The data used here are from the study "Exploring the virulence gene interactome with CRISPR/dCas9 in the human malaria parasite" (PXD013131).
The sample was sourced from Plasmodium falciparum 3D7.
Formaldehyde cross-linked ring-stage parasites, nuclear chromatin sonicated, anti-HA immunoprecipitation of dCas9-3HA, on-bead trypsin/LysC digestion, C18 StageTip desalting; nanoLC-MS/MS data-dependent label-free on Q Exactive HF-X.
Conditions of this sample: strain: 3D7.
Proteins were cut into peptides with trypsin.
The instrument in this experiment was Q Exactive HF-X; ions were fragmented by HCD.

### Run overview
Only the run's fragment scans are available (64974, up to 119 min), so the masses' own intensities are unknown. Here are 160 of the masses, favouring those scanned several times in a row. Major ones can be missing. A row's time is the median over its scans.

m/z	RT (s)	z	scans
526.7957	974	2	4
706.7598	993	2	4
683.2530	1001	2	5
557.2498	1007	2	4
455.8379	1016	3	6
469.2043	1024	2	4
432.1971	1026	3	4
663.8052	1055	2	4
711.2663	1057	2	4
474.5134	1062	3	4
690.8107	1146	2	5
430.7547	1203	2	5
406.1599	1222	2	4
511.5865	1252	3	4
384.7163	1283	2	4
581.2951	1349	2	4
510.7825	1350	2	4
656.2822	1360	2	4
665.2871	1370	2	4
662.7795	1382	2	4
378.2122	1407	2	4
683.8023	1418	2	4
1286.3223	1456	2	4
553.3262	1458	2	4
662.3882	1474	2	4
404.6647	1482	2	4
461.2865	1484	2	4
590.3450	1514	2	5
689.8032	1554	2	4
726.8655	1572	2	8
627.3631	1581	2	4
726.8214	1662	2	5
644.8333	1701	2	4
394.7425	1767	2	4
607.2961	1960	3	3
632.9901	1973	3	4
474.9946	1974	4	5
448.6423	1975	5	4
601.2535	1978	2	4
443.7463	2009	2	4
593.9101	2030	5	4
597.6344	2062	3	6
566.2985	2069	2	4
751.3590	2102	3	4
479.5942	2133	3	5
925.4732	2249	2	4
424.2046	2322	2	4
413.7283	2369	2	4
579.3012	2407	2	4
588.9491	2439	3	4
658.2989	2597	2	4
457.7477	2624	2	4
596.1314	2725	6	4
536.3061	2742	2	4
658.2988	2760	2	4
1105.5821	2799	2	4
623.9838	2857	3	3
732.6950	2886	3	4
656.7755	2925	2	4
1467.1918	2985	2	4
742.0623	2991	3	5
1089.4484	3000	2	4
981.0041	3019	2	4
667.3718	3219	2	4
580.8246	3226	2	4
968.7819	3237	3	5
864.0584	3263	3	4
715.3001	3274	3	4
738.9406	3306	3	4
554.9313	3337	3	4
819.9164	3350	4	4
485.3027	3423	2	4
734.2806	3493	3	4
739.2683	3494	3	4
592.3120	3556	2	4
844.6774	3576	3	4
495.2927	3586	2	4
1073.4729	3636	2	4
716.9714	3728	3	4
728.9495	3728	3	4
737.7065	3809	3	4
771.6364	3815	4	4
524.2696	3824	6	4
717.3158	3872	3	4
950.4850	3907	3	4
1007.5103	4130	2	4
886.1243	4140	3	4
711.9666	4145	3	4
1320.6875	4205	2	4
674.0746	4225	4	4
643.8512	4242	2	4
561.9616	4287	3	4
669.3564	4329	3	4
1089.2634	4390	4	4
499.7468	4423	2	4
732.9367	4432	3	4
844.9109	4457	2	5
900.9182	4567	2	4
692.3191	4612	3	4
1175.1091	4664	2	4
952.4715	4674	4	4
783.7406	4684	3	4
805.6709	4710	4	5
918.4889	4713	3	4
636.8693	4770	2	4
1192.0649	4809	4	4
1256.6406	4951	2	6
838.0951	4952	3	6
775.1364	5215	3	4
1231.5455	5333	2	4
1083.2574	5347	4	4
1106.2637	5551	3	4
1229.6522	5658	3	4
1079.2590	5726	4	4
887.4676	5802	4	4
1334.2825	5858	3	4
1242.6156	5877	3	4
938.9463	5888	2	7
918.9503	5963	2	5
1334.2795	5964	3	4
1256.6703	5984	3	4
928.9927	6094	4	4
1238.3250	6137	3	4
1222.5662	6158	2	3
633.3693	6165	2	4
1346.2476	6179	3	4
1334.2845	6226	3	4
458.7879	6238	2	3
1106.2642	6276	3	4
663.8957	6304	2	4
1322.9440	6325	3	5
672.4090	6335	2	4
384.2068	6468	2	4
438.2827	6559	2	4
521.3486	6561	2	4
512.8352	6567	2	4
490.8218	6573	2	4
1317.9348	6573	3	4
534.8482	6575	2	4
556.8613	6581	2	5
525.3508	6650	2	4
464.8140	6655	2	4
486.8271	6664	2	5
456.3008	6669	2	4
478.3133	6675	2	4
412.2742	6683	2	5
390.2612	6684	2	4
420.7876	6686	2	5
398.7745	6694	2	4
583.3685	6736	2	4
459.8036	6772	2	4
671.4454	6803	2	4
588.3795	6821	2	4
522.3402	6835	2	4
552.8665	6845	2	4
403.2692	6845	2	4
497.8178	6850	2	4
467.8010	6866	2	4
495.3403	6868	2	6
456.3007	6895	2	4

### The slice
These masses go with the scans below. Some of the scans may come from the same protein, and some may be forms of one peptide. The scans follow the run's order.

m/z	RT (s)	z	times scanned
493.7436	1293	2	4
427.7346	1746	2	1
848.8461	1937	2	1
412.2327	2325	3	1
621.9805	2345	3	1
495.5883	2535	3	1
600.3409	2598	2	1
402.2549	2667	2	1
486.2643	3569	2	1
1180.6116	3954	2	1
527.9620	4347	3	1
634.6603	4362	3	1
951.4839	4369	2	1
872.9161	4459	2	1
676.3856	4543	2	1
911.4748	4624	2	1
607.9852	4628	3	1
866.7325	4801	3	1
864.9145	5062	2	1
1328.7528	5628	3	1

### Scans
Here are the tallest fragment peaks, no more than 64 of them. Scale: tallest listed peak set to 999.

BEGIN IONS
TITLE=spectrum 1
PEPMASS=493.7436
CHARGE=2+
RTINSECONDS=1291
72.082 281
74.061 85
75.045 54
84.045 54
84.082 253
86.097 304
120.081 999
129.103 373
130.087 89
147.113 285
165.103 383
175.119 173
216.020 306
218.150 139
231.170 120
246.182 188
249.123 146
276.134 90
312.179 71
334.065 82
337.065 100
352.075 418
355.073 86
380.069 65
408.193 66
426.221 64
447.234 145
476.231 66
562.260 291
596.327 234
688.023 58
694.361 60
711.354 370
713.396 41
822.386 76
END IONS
Call: FQDGLNHR
Certainty: 0.98
Protein: ribose-phosphate diphosphokinase (PF3D7_1325100, Q8IE67)
Labelled peaks:
- F immonium, 120.081
- y6, 711.354
- L/I immonium, 86.097
- y5, 596.327
- y1, 175.119
- b2, 276.134
- y7-NH3, 822.386
- y2, 312.179
- y3, 426.221
- Q-NH3 immonium, 84.045

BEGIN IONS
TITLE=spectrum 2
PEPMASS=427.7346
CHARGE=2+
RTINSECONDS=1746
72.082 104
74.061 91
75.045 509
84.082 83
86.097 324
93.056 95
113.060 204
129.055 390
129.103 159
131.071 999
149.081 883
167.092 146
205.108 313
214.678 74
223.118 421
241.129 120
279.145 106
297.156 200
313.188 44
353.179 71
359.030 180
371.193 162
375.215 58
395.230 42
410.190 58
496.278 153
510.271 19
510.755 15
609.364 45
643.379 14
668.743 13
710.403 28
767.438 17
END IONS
Call: SGTITTFK
Certainty: 0.90
Protein: Elongation factor 2 (PF3D7_1451100, Q8IKW5)
Labelled peaks:
- L/I immonium, 86.097
- y1-H2O, 129.103
- y4, 496.278
- T immonium, 74.061
- K-NH3 immonium, 84.082
- y7-H2O++, 375.215
- y5, 609.364
- y3, 395.230
- y6, 710.403
- y7, 767.438

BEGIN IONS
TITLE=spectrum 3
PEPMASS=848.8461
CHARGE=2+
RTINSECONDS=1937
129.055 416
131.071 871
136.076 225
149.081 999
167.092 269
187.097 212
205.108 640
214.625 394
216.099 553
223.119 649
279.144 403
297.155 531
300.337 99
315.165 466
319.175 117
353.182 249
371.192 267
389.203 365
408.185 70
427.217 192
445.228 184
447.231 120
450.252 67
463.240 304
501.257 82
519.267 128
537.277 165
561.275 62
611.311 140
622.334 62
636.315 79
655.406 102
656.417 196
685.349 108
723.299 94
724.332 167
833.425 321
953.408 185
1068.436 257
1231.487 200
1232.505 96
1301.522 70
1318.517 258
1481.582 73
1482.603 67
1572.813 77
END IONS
Call: TNYSYDNDYNQGSR
Certainty: 0.99
Protein: RNA helicase (PF3D7_1227100, Q8I5E7)
Labelled peaks:
- b2, 216.099
- y11, 1318.517
- y9, 1068.436
- Y immonium, 136.076
- y10, 1231.487
- y8, 953.408
- y6, 724.332
- y4, 447.231
- y3, 319.175
- y12, 1481.582
- y11-NH3, 1301.522
- y5, 561.275

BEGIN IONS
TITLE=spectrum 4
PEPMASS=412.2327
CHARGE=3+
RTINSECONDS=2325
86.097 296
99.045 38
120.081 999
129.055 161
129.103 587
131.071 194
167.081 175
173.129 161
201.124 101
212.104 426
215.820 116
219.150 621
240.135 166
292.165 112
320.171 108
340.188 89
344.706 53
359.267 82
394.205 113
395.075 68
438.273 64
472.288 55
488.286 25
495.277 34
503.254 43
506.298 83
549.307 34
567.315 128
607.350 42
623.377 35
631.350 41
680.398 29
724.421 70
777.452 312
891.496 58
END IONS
Call: FVPNPIEYKK
Certainty: 0.99
Protein: Tudor staphylococcal nuclease (PF3D7_1136300, Q8II01)
Labelled peaks:
- F immonium, 120.081
- a2, 219.150
- y1-H2O, 129.103
- PN internal, 212.104
- y6, 777.452
- L/I immonium, 86.097
- y4, 567.315
- YK internal, 292.165
- PIE internal, 340.188
- y3, 438.273
- y7, 891.496
- PIEY internal, 503.254
- PIEYK internal, 631.350
- y4-H2O, 549.307
- y5, 680.398

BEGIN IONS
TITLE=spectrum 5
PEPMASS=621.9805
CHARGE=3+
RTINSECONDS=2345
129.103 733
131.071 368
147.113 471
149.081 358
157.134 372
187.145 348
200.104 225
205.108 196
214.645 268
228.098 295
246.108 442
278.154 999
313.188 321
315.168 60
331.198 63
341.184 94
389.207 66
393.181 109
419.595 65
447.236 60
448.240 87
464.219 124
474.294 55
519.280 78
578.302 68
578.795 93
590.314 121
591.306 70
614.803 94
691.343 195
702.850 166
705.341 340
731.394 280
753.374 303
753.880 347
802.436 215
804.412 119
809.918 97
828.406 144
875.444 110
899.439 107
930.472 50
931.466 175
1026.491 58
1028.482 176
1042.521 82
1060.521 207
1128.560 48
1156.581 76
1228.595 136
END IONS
Call: SGTITTFKEAHNIADMK
Certainty: 0.99
Protein: Elongation factor 2 (PF3D7_1451100, Q8IKW5)
Labelled peaks:
- y2, 278.154
- y1-H2O, 129.103
- y1, 147.113
- b3, 246.108
- y13++ M+1, 753.880
- y13++, 753.374
- b3-H2O, 228.098
- y6, 691.343
- y9, 1028.482
- y12++, 702.850
- y7, 828.406
- y4, 464.219
- y3, 393.181
- y8, 899.439
- y14++, 809.918
- b4-H2O, 341.184
- y10++, 578.795
- y10, 1156.581
- b11-H2O++, 578.302

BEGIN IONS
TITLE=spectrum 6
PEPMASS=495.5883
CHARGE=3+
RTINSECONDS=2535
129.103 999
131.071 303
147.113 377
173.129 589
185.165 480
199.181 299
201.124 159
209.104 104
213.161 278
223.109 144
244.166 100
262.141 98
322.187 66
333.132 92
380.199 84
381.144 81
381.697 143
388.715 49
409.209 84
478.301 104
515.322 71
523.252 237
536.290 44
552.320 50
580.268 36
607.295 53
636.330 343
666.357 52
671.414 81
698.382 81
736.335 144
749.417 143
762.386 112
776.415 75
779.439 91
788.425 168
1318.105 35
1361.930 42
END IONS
Call: AHLNNGEIINFDK
Certainty: 0.99
Protein: Apoptosis-inducing factor, putative (PF3D7_0720400, Q8IBP8)
Labelled peaks:
- y1-H2O, 129.103
- y1, 147.113
- y5, 636.330
- y4, 523.252
- b7, 736.335
- y6, 749.417
- b2, 209.104
- y2, 262.141
- y3, 409.209
- b3, 322.187
- b6, 607.295

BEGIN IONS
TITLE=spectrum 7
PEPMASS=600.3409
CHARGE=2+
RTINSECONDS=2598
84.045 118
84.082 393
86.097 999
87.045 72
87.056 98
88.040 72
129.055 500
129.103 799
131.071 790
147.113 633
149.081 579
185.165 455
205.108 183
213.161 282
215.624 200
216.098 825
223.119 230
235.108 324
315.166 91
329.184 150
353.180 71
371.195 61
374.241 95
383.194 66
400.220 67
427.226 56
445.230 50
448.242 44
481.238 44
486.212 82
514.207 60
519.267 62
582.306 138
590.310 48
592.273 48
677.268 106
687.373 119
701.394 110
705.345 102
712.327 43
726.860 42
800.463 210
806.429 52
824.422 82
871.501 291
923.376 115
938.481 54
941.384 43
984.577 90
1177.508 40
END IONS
Call: TNIAVNNVLNK
Certainty: 0.99
Protein: Uncharacterized protein (PF3D7_0824800, Q8IB82)
Labelled peaks:
- L/I immonium, 86.097
- b2, 216.098
- y1-H2O, 129.103
- y1, 147.113
- K-NH3 immonium, 84.082
- y8, 871.501
- y7, 800.463
- b3, 329.184
- y6, 701.394
- N immonium, 87.056
- y3, 374.241
- y9, 984.577
- b4, 400.220
- b4-NH3, 383.194

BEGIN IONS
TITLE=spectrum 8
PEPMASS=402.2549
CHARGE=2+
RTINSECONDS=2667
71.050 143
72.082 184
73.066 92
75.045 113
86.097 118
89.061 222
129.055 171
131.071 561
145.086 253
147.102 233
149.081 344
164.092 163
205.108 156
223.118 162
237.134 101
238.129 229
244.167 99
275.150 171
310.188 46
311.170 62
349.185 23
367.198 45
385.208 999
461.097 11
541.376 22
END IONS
Call: VYALLPK
Certainty: 0.20
Alternative assignments: VYALIPK (0.10)
I/L variants: identical fragment masses.
Protein: Apoptosis-inducing factor, putative (PF3D7_0720400, Q8IBP8), if the peptide is right
Labelled peaks (top candidate):
- V immonium, 72.082
- L/I immonium, 86.097
- y2, 244.167
- y5, 541.376

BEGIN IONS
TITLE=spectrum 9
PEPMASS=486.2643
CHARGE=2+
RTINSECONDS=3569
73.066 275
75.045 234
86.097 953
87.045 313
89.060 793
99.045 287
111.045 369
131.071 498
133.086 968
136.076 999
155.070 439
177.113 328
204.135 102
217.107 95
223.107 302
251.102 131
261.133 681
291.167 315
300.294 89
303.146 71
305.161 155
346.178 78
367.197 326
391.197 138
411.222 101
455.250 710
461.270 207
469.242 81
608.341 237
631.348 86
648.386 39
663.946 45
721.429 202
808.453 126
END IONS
Call: YSLFGISGK
Certainty: 0.99
Protein: DnaJ protein, putative (PF3D7_0523400, Q8I3N0)
Labelled peaks:
- Y immonium, 136.076
- L/I immonium, 86.097
- y3, 291.167
- a2, 223.107
- y6, 608.341
- y5, 461.270
- y7, 721.429
- b2, 251.102
- y8, 808.453
- y2, 204.135
- b3-H2O, 346.178

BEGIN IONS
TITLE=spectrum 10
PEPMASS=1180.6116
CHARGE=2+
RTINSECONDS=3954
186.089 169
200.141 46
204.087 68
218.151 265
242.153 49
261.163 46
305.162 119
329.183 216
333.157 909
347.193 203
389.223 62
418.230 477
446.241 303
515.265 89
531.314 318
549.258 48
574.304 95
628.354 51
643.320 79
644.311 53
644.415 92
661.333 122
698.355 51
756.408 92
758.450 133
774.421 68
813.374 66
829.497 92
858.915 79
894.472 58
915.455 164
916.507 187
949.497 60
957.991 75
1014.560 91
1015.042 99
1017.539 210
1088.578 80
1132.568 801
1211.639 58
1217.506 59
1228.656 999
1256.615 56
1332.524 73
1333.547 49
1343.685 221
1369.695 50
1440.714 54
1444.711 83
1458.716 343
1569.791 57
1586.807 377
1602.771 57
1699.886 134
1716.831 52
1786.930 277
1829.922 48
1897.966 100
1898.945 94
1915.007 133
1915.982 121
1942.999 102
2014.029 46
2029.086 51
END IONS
Call: not identified

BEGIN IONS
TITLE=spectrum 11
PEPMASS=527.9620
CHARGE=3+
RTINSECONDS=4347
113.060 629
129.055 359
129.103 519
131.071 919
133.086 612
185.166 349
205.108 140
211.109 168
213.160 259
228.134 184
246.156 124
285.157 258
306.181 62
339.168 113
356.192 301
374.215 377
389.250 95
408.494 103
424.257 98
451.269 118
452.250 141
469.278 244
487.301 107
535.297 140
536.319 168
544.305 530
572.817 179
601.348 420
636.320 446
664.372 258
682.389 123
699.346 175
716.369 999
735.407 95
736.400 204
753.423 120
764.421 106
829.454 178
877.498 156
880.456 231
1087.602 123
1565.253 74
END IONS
Call: QNIIVNALDNIQAR
Certainty: 0.99
Protein: E1 ubiquitin-activating enzyme (PF3D7_1225800, Q8I5F9)
Labelled peaks:
- y6, 716.369
- y5, 601.348
- y3, 374.215
- b3, 356.192
- b6-H2O, 664.372
- VNA internal, 285.157
- b4, 469.278
- b7-NH3, 736.400
- y7, 829.454
- y6-NH3, 699.346
- b4-NH3, 452.250
- y2, 246.156
- b6, 682.389
- b7, 753.423
- b4-H2O, 451.269
- b3-NH3, 339.168
- y4, 487.301
- b7-H2O, 735.407

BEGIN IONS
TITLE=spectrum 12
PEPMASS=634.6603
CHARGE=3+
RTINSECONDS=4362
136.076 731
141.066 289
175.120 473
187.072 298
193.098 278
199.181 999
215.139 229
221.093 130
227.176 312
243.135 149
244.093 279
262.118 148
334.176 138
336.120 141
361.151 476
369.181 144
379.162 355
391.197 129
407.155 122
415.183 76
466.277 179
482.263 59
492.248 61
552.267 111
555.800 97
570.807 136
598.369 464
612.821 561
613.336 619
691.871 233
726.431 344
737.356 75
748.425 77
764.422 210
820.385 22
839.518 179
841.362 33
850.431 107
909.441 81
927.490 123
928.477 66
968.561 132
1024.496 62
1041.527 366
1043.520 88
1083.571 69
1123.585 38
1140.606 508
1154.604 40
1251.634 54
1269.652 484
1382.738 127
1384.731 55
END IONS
Call: ADGYIIEGDELLFYKR
Certainty: 0.99
Protein: 40S ribosomal protein S8 (PF3D7_1408600, Q8IM10)
Labelled peaks:
- II-CO internal, 199.181
- Y immonium, 136.076
- y9, 1140.606
- y10, 1269.652
- y1, 175.120
- a4, 379.162
- y5, 726.431
- II internal, 227.176
- b2, 187.072
- b3, 244.093
- GY-CO internal, 193.098
- y11++, 691.871
- IE-CO internal, 215.139
- y6, 839.518
- y3, 466.277
- IE internal, 243.135
- DGY internal, 336.120
- GYI internal, 334.176
- y9++, 570.807
- y7, 968.561
- GY internal, 221.093
- y11, 1382.738
- b4, 407.155
- IEGD internal, 415.183
- y10-H2O, 1251.634
- y9-NH3, 1123.585

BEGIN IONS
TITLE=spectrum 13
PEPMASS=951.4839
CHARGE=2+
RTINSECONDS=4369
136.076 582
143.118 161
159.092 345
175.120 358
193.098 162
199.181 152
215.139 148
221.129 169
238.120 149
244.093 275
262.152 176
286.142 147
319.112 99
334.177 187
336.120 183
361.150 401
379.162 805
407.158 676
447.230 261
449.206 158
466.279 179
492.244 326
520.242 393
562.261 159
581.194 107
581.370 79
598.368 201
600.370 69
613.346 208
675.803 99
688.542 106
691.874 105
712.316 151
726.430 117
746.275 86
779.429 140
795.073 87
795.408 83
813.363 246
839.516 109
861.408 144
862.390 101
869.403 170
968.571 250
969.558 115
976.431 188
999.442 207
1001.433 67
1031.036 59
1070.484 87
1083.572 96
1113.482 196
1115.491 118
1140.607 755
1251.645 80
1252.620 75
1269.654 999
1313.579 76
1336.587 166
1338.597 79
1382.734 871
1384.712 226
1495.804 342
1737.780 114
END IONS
Same neutral mass as scan 12, at another charge and at about the same time. The peaks in common include that scan's y1, y3, y5, y6, y9, y10, y11 and y11++.
Call: ADGYIIEGDELLFYKR
Certainty: 0.99
Protein: 40S ribosomal protein S8 (PF3D7_1408600, Q8IM10)
Labelled peaks:
- y10, 1269.654
- y11, 1382.734
- a4, 379.162
- y9, 1140.607
- b4, 407.158
- Y immonium, 136.076
- b5, 520.242
- y1, 175.120
- y12, 1495.804
- a5, 492.244
- b3, 244.093
- y4, 613.346
- GYI internal, 334.177
- DGY internal, 336.120
- y3, 466.279
- DGYI internal, 449.206
- y5, 726.430
- y6, 839.516
- y11++, 691.874
- y10-H2O, 1251.645
- y10-NH3, 1252.620

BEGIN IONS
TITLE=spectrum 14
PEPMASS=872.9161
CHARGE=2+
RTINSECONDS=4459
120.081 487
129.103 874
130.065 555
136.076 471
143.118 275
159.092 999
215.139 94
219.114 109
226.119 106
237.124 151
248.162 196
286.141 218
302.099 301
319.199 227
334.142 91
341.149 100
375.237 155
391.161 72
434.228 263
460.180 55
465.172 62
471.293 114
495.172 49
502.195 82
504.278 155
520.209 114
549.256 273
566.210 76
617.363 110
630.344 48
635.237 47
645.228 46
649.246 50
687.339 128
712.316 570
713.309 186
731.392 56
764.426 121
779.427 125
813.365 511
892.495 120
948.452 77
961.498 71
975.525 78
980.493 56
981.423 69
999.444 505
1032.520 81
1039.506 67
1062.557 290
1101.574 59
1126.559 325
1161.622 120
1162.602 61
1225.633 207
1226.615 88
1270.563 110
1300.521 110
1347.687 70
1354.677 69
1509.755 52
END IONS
Call: FADGEVSM[Oxidation]QFLESIR
Certainty: 0.99
Protein: ribose-phosphate diphosphokinase (PF3D7_1325100, Q8IE67)
Labelled peaks:
- F immonium, 120.081
- y9, 1126.559
- DGE internal, 302.099
- y9-CH4SO, 1062.557
- GEV internal, 286.141
- y10, 1225.633
- y4, 504.278
- y3, 375.237
- y6, 764.426
- y7, 892.495
- b5, 520.209
- y5, 617.363
- b2, 219.114
- b3, 334.142
- b5-H2O, 502.195
- y8-CH4SO, 975.525
- b4, 391.161
- y12-CH4SO, 1347.687
- y11, 1354.677
- y8, 1039.506

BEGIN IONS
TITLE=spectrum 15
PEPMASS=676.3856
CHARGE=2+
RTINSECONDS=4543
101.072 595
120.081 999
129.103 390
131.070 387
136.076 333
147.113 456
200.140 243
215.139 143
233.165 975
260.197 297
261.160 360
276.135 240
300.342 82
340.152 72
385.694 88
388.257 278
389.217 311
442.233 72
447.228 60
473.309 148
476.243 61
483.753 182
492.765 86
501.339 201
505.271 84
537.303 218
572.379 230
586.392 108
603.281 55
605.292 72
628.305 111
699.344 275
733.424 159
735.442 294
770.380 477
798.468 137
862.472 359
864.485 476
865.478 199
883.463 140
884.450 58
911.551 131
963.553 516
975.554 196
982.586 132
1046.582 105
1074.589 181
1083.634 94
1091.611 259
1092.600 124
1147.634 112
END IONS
Call: LFQVEYALGAIK
Certainty: 0.99
Protein: Proteasome subunit alpha type (PF3D7_0727400, Q8IBI3)
Labelled peaks:
- F immonium, 120.081
- a2, 233.165
- Q immonium, 101.072
- y9, 963.553
- y8, 864.485
- y1, 147.113
- y1-H2O, 129.103
- b2, 261.160
- Y immonium, 136.076
- b3, 389.217
- y2, 260.197
- y7, 735.442
- y4, 388.257
- y10, 1091.611
- FQ internal, 276.135
- y6, 572.379
- y10-H2O++, 537.303
- y5, 501.339
- y10-NH3, 1074.589

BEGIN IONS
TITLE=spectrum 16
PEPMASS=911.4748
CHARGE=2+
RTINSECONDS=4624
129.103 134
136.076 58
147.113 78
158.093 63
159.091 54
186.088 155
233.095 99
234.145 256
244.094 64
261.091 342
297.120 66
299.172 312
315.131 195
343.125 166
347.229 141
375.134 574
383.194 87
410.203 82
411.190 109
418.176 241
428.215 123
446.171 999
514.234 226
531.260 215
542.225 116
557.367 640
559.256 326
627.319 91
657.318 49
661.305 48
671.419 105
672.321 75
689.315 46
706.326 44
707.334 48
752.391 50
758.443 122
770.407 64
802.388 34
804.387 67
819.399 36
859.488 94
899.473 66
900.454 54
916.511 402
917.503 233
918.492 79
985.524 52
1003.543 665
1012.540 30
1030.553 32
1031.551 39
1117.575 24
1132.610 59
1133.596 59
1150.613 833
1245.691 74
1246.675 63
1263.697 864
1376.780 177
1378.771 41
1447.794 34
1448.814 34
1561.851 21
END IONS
Call: MENAILFSGTSNPLLSK
Certainty: 0.99
Protein: ribose-phosphate diphosphokinase (PF3D7_1325100, Q8IE67)
Labelled peaks:
- b4, 446.171
- y12, 1263.697
- y11, 1150.613
- y10, 1003.543
- y5, 557.367
- b3, 375.134
- y9, 916.511
- b2, 261.091
- b5, 559.256
- NAI internal, 299.172
- y2, 234.145
- a4, 418.176
- a5, 531.260
- ENA internal, 315.131
- y13, 1376.780
- NA internal, 186.088
- y3, 347.229
- y1-H2O, 129.103
- ENAI internal, 428.215
- y7, 758.443
- b5-NH3, 542.225
- a2, 233.095
- y8, 859.488
- y1, 147.113
- y12-H2O, 1245.691
- ENA-H2O internal, 297.120
- EN internal, 244.094
- NA-CO internal, 158.093
- y12-NH3, 1246.675
- y11-H2O, 1132.610
- y10-H2O, 985.524
- b7-NH3, 802.388
- y15, 1561.851

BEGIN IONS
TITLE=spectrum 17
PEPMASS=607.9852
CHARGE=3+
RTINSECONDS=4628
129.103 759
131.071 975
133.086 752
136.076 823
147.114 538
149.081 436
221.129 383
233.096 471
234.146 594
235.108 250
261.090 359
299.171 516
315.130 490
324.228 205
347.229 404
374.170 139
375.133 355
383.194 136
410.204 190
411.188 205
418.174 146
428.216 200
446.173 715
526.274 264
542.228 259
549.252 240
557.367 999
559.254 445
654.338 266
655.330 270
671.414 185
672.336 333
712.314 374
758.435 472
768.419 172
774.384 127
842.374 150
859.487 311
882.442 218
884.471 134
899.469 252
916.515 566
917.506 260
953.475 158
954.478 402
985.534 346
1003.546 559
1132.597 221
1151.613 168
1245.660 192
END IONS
The same neutral mass as scan 16, at another charge and at about the same time. Recurring here: that scan's y1, y2, y3, y5, y7, y8, y9 and y10.
Call: MENAILFSGTSNPLLSK
Certainty: 0.99
Protein: ribose-phosphate diphosphokinase (PF3D7_1325100, Q8IE67)
Labelled peaks:
- y5, 557.367
- y1-H2O, 129.103
- b4, 446.173
- y2, 234.146
- y9, 916.515
- y10, 1003.546
- y1, 147.114
- NAI internal, 299.171
- ENA internal, 315.130
- y7, 758.435
- a2, 233.096
- b5, 559.254
- y3, 347.229
- b2, 261.090
- b3, 375.133
- y10-H2O, 985.534
- b6, 672.336
- y8, 859.487
- b6-H2O, 654.338
- b5-NH3, 542.228
- y9-NH3, 899.469
- FS internal, 235.108
- y11-H2O, 1132.597
- PLL internal, 324.228
- ENAI internal, 428.216
- y6, 671.414
- a4, 418.174

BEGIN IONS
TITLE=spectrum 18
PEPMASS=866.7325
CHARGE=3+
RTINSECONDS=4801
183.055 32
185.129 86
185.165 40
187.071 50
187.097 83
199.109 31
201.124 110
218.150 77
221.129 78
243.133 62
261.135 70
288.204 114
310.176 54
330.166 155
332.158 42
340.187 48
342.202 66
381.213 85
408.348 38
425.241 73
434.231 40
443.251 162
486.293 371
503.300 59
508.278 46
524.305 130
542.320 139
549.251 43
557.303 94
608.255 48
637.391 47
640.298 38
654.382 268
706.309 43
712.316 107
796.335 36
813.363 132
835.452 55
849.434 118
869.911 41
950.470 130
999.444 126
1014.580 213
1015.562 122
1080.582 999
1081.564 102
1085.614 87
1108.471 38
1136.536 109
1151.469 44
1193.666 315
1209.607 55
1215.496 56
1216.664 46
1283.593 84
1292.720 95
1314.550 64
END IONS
Call: LADM[Oxidation]EGHETTNVFWDGFQWVAK via the M+1 peak
Certainty: 0.85
Protein: RNA-binding protein, putative (PF3D7_1326300, A0A5K1K940)
Labelled peaks:
- y8, 950.470
- y2-NH3, 201.124
- y9, 1136.536
- b2, 185.129
- y2, 218.150
- b12, 1314.550
- y4, 503.300
- b11, 1215.496
- y7, 835.452
- b11++, 608.255

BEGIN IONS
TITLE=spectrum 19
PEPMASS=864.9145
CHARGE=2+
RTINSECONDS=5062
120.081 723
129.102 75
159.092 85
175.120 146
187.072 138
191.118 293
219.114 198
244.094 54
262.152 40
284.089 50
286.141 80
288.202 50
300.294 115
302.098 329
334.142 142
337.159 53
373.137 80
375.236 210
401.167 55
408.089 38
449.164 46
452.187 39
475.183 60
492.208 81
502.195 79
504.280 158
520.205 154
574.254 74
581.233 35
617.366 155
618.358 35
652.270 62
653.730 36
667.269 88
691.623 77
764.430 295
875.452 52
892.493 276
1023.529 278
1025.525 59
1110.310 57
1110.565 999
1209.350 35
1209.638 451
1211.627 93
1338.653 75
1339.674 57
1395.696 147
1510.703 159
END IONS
Relative to scan 14, this peptide measures about 16.00 Da lighter. Recurring here: scan 14's b2, b3, b5, y3, y4, y5, y6 and y7. Shifted by that mass: that scan's y9 to 1110.565, y10 to 1209.638, y11 to 1338.653.
Call: FADGEVSMQFLESIR
Certainty: 0.99
Protein: ribose-phosphate diphosphokinase (PF3D7_1325100, Q8IE67)
Labelled peaks:
- y9, 1110.565
- F immonium, 120.081
- y10, 1209.638
- DGE internal, 302.098
- y6, 764.430
- a2, 191.118
- y8, 1023.529
- y7, 892.493
- y3, 375.236
- b2, 219.114
- y13, 1510.703
- y4, 504.280
- y5, 617.366
- b5, 520.205
- y12, 1395.696
- y1, 175.120
- b3, 334.142
- AD internal, 187.072
- a5, 492.208
- ADGE internal, 373.137
- GEV internal, 286.141
- b5-H2O, 502.195
- y11, 1338.653
- DGEV internal, 401.167
- ADG internal, 244.094
- y7-NH3, 875.452
- y2, 288.202
- DGE-H2O internal, 284.089

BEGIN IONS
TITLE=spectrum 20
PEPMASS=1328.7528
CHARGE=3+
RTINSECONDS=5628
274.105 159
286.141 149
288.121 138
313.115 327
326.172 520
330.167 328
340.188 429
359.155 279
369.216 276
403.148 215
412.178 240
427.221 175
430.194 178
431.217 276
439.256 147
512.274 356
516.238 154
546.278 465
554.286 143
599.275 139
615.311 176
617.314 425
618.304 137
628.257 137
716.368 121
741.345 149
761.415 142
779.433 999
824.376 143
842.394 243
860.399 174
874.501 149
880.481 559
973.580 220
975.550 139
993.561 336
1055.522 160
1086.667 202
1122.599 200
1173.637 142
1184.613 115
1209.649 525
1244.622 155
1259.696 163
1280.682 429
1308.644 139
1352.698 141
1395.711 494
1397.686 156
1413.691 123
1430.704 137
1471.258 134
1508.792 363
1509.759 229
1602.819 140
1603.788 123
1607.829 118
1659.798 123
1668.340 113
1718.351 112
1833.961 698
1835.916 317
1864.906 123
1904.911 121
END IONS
Call: unidentified

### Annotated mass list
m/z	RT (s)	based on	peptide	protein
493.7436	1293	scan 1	FQDGLNHR	ribose-phosphate diphosphokinase (Q8IE67)
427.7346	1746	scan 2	SGTITTFK	Elongation factor 2 (Q8IKW5)
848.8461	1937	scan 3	TNYSYDNDYNQGSR	RNA helicase (Q8I5E7)
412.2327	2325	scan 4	FVPNPIEYKK	Tudor staphylococcal nuclease (Q8II01)
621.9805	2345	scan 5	SGTITTFKEAHNIADMK	Elongation factor 2 (Q8IKW5)
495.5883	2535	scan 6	AHLNNGEIINFDK	Apoptosis-inducing factor, putative (Q8IBP8)
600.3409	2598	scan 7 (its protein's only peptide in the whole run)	TNIAVNNVLNK	Uncharacterized protein (Q8IB82) (rests on one peptide)
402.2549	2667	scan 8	VYALLPK (only a guess)	Apoptosis-inducing factor, putative (Q8IBP8), if the peptide is right
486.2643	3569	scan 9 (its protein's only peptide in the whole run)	YSLFGISGK	DnaJ protein, putative (Q8I3N0) (rests on one peptide)
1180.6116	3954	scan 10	unknown	-
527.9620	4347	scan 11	QNIIVNALDNIQAR	E1 ubiquitin-activating enzyme (Q8I5F9)
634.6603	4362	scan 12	ADGYIIEGDELLFYKR	40S ribosomal protein S8 (Q8IM10)
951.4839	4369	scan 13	ADGYIIEGDELLFYKR	40S ribosomal protein S8 (Q8IM10)
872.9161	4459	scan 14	FADGEVSM[Oxidation]QFLESIR	ribose-phosphate diphosphokinase (Q8IE67)
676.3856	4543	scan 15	LFQVEYALGAIK	Proteasome subunit alpha type (Q8IBI3)
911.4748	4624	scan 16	MENAILFSGTSNPLLSK	ribose-phosphate diphosphokinase (Q8IE67)
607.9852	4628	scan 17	MENAILFSGTSNPLLSK	ribose-phosphate diphosphokinase (Q8IE67)
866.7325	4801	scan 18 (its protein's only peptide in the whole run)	LADM[Oxidation]EGHETTNVFWDGFQWVAK via the M+1 peak	RNA-binding protein, putative (A0A5K1K940) (rests on one peptide)
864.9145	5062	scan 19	FADGEVSMQFLESIR	ribose-phosphate diphosphokinase (Q8IE67)
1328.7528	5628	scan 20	unknown	-

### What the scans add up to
- Scans 1, 14, 16, 17 and 19: 3 peptides of ribose-phosphate diphosphokinase (PF3D7_1325100, Q8IE67). These scans cover residues 115-131, 149-163 and 295-302 of its 437 residues.
- Scans 2 and 5: 2 peptides of Elongation factor 2 (PF3D7_1451100, Q8IKW5). These scans cover residues 456-472 of its 832 residues.